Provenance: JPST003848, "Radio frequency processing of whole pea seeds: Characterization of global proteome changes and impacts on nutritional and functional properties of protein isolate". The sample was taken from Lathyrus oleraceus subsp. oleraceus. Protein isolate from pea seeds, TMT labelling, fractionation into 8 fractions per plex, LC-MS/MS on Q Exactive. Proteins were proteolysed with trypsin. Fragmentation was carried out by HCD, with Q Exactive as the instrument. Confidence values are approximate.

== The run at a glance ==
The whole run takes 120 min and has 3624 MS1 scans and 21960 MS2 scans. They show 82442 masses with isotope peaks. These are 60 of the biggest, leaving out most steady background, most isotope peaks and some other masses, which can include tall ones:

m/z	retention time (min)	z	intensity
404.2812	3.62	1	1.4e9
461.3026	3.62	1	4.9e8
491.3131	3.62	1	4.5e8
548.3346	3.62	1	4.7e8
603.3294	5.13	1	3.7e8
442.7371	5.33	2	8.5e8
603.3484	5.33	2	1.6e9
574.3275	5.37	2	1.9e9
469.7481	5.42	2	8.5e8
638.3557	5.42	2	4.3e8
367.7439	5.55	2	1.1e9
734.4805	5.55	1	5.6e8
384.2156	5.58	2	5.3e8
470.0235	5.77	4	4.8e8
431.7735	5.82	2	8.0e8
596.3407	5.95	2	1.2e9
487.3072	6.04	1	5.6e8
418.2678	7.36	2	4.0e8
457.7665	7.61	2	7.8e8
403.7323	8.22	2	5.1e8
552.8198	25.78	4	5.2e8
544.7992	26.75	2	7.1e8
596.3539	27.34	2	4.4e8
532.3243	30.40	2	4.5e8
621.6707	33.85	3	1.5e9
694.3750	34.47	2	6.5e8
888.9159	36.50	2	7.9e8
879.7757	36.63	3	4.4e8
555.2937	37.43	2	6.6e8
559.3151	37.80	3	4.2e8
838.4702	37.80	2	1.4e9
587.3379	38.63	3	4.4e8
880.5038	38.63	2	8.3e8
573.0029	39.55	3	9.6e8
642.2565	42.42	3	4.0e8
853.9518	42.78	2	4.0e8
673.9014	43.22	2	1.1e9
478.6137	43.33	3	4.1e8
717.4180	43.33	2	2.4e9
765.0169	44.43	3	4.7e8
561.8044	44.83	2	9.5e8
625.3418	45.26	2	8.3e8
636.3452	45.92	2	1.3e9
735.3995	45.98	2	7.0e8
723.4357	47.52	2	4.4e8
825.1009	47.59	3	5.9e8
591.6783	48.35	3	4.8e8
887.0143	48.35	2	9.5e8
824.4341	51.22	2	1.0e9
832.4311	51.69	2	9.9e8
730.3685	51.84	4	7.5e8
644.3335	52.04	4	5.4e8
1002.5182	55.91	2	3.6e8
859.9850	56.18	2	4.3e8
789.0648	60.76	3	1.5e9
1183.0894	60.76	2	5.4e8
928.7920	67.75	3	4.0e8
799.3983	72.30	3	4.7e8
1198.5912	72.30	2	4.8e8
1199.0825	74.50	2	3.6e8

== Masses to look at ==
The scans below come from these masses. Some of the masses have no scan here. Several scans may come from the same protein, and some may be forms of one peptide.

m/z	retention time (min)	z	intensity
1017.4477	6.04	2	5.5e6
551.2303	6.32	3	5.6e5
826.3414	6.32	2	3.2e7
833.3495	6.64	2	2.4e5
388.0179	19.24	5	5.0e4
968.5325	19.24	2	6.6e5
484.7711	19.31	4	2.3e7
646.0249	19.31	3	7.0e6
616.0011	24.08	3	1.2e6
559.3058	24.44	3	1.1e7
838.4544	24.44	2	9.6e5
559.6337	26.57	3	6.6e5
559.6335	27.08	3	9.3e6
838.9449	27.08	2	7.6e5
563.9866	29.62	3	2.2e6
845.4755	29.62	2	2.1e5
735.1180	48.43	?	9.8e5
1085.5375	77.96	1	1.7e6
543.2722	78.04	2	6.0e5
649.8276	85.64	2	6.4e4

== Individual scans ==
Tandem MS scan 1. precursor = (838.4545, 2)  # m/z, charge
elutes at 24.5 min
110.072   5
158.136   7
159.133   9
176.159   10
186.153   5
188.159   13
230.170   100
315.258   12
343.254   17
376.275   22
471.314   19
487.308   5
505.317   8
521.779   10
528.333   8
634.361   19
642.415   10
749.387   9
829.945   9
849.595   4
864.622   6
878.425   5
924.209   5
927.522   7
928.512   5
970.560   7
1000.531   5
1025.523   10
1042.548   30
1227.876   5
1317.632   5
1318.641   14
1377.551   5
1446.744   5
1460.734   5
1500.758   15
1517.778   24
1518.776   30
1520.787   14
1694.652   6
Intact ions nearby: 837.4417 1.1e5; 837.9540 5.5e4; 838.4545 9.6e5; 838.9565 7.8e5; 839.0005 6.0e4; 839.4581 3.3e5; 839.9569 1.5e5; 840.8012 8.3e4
Best match: (+229.16)-LQGRNEDEEK(+229.16), high, 99%
Assigned peaks:
mz,ion
376.275,y1
505.317,y2
634.361,y3
749.387,y4
878.425,y5
343.254,b1
471.314,b2
528.333,b3
927.522,b6
1042.548,b7
521.779,b7++
487.308,y2-H2O
1025.523,b7-NH3
315.258,a1
829.945,precursor-NH3++
230.170,cleaved tag

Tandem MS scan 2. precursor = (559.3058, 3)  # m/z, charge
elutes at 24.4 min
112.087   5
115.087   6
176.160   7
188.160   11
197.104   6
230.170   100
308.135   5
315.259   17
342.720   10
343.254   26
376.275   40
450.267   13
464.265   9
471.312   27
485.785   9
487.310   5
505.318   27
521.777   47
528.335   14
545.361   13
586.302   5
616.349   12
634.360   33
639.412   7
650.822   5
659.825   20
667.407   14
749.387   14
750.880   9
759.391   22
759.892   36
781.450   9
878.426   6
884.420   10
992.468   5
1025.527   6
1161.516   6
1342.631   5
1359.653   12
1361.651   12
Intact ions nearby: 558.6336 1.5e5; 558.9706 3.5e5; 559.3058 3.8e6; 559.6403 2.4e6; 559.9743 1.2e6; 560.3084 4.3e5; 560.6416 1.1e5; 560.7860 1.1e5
Same neutral mass as scan 1, at another charge and at about the same time. The peaks in common include scan 1's b2, b3, b7++, y1, y2, y3, y4 and y5.
Best match: (+229.16)-LQGRNEDEEK(+229.16), high, 99%
Assigned peaks:
mz,ion
376.275,y1
505.318,y2
634.360,y3
749.387,y4
878.426,y5
992.468,y6
343.254,b1
471.312,b2
528.335,b3
342.720,b4++
464.265,b6++
521.777,b7++
586.302,b8++
650.822,b9++
487.310,y2-H2O
616.349,y3-H2O
667.407,b4-NH3
781.450,b5-NH3
1025.527,b7-NH3
315.259,a1
112.087,imm R-NH3
230.170,cleaved tag

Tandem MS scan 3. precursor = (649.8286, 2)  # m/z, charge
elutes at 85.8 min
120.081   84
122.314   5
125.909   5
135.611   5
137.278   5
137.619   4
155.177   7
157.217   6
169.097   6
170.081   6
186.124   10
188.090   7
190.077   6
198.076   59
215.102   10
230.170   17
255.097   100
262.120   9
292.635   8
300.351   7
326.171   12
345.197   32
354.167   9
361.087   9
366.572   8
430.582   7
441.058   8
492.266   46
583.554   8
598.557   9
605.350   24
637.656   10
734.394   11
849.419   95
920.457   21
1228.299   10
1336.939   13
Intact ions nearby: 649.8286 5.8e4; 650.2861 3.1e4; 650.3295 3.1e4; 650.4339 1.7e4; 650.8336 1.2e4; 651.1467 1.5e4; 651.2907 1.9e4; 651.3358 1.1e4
Best match: (+229.16)-DFLEDAFNV, high, 99%
Assigned peaks:
mz,ion
345.197,b1
492.266,b2
605.350,b3
734.394,b4
849.419,b5
920.457,b6
215.102,y2-NH3
262.120,int(FN)
120.081,imm F
230.170,cleaved tag

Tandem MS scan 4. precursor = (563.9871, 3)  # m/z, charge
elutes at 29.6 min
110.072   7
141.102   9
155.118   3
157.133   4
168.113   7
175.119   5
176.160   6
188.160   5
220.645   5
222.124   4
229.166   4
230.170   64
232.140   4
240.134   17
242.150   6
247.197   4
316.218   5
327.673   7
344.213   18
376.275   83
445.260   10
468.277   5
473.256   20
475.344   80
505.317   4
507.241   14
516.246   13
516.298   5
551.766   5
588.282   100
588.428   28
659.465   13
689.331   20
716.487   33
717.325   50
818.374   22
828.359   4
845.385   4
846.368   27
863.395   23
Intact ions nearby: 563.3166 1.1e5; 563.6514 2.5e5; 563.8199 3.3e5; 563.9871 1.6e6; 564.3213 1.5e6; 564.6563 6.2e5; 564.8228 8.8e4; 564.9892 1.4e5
Best match: NEDEEK(+229.16)GAIVK(+229.16), high, 99%
Assigned peaks:
mz,ion
376.275,y1
475.344,y2
588.428,y3
659.465,y4
716.487,y5
516.246,b7++
551.766,b8++
507.241,b7-H2O++
242.150,int(GAI)
230.170,cleaved tag

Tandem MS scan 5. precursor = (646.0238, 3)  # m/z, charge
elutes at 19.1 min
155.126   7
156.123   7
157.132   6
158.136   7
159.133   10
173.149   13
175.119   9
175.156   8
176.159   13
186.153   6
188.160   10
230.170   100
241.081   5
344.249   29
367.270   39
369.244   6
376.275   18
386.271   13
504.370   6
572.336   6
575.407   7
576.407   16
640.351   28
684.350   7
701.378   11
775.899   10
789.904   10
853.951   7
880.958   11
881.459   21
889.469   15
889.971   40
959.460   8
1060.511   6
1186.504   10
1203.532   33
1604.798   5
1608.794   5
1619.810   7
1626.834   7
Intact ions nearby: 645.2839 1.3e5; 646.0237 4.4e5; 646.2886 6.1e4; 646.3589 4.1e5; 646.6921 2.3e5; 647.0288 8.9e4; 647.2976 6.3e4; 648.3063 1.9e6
Best match: (+229.16)-RGEEEEEDK(+229.16)K(+229.16), high, 99%
Assigned peaks:
mz,ion
376.275,y1
367.270,y2++
775.899,y9++
386.271,b1
572.336,b3
701.378,b4
959.460,b6
1203.532,b8
684.350,b4-NH3
1186.504,b8-NH3
640.351,precursor-NH3+++
230.170,cleaved tag

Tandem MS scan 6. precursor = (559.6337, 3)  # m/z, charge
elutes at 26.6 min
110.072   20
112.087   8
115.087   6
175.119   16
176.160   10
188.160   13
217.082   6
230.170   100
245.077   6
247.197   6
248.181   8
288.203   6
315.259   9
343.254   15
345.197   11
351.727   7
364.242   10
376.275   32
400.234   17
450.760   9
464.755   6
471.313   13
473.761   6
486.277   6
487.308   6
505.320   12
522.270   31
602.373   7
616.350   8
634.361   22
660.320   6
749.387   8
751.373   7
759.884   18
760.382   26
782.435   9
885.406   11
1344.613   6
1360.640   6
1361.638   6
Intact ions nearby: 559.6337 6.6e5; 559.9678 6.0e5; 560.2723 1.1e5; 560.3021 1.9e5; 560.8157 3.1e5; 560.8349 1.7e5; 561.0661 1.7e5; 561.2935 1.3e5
Relative to scan 2, this peptide measures about 0.98 Da heavier. Recurring here: scan 2's b1, b2, y1, y2, y3 and y4. Shifted by that mass, divided by the ion's charge: that scan's b6++ to 464.755, b7++ to 522.270.
Best match: (+229.16)-LQGRN(+0.98)EDEEK(+229.16), high, 98%
Assigned peaks:
mz,ion
376.275,y1
505.320,y2
634.361,y3
749.387,y4
343.254,b1
471.313,b2
400.234,b5++
464.755,b6++
522.270,b7++
487.308,y2-H2O
616.350,y3-H2O
782.435,b5-NH3
315.259,a1
112.087,imm R-NH3
230.170,cleaved tag

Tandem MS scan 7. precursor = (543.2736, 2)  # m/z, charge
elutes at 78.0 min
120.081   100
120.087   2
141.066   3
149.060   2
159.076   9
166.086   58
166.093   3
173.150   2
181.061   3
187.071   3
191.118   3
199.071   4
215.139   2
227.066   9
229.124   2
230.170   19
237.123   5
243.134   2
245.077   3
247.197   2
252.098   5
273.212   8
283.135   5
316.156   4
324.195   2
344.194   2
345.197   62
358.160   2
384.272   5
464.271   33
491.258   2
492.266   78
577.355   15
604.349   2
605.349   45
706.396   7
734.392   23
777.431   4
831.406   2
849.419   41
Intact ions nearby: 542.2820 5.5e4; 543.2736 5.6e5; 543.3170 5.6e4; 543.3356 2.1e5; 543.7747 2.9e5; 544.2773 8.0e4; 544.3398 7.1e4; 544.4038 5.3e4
Relative to scan 3, the neutral mass is about 213.11 Da lighter. Recurring here: that scan's b1, b2, b3, b4 and b5.
Best match: (+229.16)-DFLEDAF, high, 99%
Assigned peaks:
mz,ion
166.086,y1
237.123,y2
345.197,b1
492.266,b2
605.349,b3
734.392,b4
849.419,b5
831.406,b5-H2O
464.271,a2
577.355,a3
706.396,a4
159.076,int(DA-CO)
187.071,int(DA)
215.139,int(LE-CO)
227.066,int(ED-H2O)
243.134,int(LE)
245.077,int(ED)
358.160,int(LED)
120.081,imm F
230.170,cleaved tag

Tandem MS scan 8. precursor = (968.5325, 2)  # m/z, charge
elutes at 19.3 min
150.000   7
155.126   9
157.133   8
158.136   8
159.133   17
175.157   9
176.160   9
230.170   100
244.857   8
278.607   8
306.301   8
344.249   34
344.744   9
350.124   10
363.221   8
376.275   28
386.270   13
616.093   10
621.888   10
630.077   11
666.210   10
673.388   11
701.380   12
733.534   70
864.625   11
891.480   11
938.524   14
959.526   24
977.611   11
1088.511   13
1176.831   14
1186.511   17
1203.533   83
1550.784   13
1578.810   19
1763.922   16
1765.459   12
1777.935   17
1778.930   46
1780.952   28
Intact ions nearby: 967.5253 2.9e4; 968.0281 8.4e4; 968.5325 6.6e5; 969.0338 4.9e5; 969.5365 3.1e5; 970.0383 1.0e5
The same neutral mass as scan 5, in a different charge state and at about the same time. Shared peaks include scan 5's b1, b4, b8 and y1.
Best match: (+229.16)-RGEEEEEDK(+229.16)K(+229.16), high, 99%
Assigned peaks:
mz,ion
376.275,y1
733.534,y2
977.611,y4
1550.784,y9
386.270,b1
701.380,b4
1088.511,b7
1203.533,b8
1186.511,b8-NH3
673.388,a4
959.526,precursor-H2O++
230.170,cleaved tag

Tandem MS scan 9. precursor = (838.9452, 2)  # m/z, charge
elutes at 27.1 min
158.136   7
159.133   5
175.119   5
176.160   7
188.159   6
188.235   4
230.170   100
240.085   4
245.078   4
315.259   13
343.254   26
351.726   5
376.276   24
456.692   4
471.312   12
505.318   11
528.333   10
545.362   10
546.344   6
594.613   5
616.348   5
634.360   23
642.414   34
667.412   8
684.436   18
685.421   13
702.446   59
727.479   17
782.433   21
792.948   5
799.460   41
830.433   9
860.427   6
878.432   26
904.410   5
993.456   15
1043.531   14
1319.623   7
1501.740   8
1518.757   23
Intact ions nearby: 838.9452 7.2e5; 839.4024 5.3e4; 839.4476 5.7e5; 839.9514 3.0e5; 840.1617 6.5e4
The same neutral mass as scan 6, in a different charge state. Shared peaks include that scan's b1, b2, y1, y2 and y3.
Best match: (+229.16)-LQGRN(+0.98)EDEEK(+229.16), high, 99%
Assigned peaks:
mz,ion
376.276,y1
505.318,y2
634.360,y3
878.432,y5
993.456,y6
343.254,b1
471.312,b2
528.333,b3
684.436,b4
799.460,b5
1043.531,b7
616.348,y3-H2O
860.427,y5-H2O
667.412,b4-NH3
782.433,b5-NH3
315.259,a1
830.433,precursor-NH3++
245.078,int(N(+0.98)E)
230.170,cleaved tag

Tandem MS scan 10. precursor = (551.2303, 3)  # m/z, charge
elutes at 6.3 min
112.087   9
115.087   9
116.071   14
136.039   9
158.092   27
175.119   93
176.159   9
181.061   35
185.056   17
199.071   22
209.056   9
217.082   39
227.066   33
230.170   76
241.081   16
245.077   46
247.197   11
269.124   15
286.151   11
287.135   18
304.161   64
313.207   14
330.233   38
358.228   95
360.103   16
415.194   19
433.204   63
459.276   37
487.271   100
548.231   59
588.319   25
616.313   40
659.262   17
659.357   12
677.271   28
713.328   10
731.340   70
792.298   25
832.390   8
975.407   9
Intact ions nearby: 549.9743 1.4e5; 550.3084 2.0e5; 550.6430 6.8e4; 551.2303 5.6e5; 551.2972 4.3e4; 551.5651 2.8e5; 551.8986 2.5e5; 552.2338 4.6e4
Best match: (+229.16)-QEEDEDEDEER, high, 99%
Assigned peaks:
mz,ion
175.119,y1
304.161,y2
433.204,y3
548.231,y4
677.271,y5
792.298,y6
358.228,b1
487.271,b2
616.313,b3
731.340,b4
975.407,b6
158.092,y1-NH3
286.151,y2-H2O
287.135,y2-NH3
415.194,y3-H2O
659.262,y5-H2O
713.328,b4-H2O
330.233,a1
459.276,a2
588.319,a3
217.082,int(ED-CO)
227.066,int(ED-H2O)
245.077,int(ED)
360.103,int(DED)
112.087,imm R-NH3
230.170,cleaved tag

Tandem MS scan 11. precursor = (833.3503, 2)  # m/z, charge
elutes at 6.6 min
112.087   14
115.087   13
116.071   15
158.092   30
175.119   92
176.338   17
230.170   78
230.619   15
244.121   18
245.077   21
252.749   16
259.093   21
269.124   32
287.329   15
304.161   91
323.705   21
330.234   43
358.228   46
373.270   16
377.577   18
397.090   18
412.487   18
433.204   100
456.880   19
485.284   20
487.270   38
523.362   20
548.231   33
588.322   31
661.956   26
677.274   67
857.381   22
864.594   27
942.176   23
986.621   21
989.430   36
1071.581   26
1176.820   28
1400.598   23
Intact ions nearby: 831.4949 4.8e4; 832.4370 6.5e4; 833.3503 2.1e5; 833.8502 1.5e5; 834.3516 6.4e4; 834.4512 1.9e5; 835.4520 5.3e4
Best match: (+229.16)-QEEEEDEDEER, high, 99%
Assigned peaks:
mz,ion
175.119,y1
304.161,y2
433.204,y3
548.231,y4
677.274,y5
358.228,b1
487.270,b2
989.430,b6
158.092,y1-NH3
857.381,b5-NH3
330.234,a1
588.322,a3
245.077,int(ED)
259.093,int(EE)
112.087,imm R-NH3
230.170,cleaved tag

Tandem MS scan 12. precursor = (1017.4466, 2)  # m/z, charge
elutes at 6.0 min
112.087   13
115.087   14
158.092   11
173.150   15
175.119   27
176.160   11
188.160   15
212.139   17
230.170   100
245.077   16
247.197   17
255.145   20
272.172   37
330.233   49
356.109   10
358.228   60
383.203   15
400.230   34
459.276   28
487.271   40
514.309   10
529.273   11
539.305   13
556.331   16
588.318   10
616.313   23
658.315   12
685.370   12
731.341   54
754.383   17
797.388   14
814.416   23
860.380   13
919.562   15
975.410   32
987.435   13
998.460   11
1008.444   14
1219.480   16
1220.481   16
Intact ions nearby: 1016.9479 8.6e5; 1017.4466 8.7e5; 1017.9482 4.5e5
Best match: (+229.16)-QEEDEDEDEERQPR with an M+1 precursor, high, 99%
Assigned peaks:
mz,ion
175.119,y1
272.172,y2
400.230,y3
556.331,y4
685.370,y5
814.416,y6
358.228,b1
487.271,b2
616.313,b3
731.341,b4
860.380,b5
975.410,b6
1219.480,b8
158.092,y1-NH3
255.145,y2-NH3
383.203,y3-NH3
539.305,y4-NH3
797.388,y6-NH3
330.233,a1
459.276,a2
588.318,a3
1008.444,precursor-NH3++
245.077,int(ED)
112.087,imm R-NH3
230.170,cleaved tag
1220.481,b8 13C

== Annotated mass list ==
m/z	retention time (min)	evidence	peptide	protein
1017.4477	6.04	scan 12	(+229.16)-QEEDEDEDEERQPR with an M+1 precursor	LEGA2
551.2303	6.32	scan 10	(+229.16)-QEEDEDEDEER	LEGA2
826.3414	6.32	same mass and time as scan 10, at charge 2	(+229.16)-QEEDEDEDEER	LEGA2
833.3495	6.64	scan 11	(+229.16)-QEEEEDEDEER	LEGA2 (or a close relative)
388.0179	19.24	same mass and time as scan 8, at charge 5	(+229.16)-RGEEEEEDK(+229.16)K(+229.16)	LEGA2 (or a close relative)
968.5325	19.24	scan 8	(+229.16)-RGEEEEEDK(+229.16)K(+229.16)	LEGA2 (or a close relative)
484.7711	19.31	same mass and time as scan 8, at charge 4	(+229.16)-RGEEEEEDK(+229.16)K(+229.16)	LEGA2 (or a close relative)
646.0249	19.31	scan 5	(+229.16)-RGEEEEEDK(+229.16)K(+229.16)	LEGA2 (or a close relative)
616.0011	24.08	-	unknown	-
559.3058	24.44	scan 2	(+229.16)-LQGRNEDEEK(+229.16)	LEGA2 (or a close relative)
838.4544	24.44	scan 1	(+229.16)-LQGRNEDEEK(+229.16)	LEGA2 (or a close relative)
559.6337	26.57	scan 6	(+229.16)-LQGRN(+0.98)EDEEK(+229.16)	LEGA2 (or a close relative)
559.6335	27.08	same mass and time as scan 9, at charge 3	(+229.16)-LQGRN(+0.98)EDEEK(+229.16)	LEGA2 (or a close relative)
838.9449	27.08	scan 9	(+229.16)-LQGRN(+0.98)EDEEK(+229.16)	LEGA2 (or a close relative)
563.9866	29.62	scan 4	NEDEEK(+229.16)GAIVK(+229.16)	LEGA2 (or a close relative)
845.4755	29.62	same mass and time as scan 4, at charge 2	NEDEEK(+229.16)GAIVK(+229.16)	LEGA2 (or a close relative)
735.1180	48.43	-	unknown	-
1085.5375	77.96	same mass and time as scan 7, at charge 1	(+229.16)-DFLEDAF	LEGA2
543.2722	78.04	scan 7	(+229.16)-DFLEDAF	LEGA2
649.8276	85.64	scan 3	(+229.16)-DFLEDAFNV	LEGA2

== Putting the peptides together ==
- Scans 1, 2, 3, 4, 5, 6, 7, 8, 9, 10, 11 and 12: 8 peptides of Legumin A2 (LEGA2, P15838). These scans cover residues 219-227, 235-249, 272-285, 292-302 and 310-319 of its 520 residues. 4 of the peptides could also come from a close relative.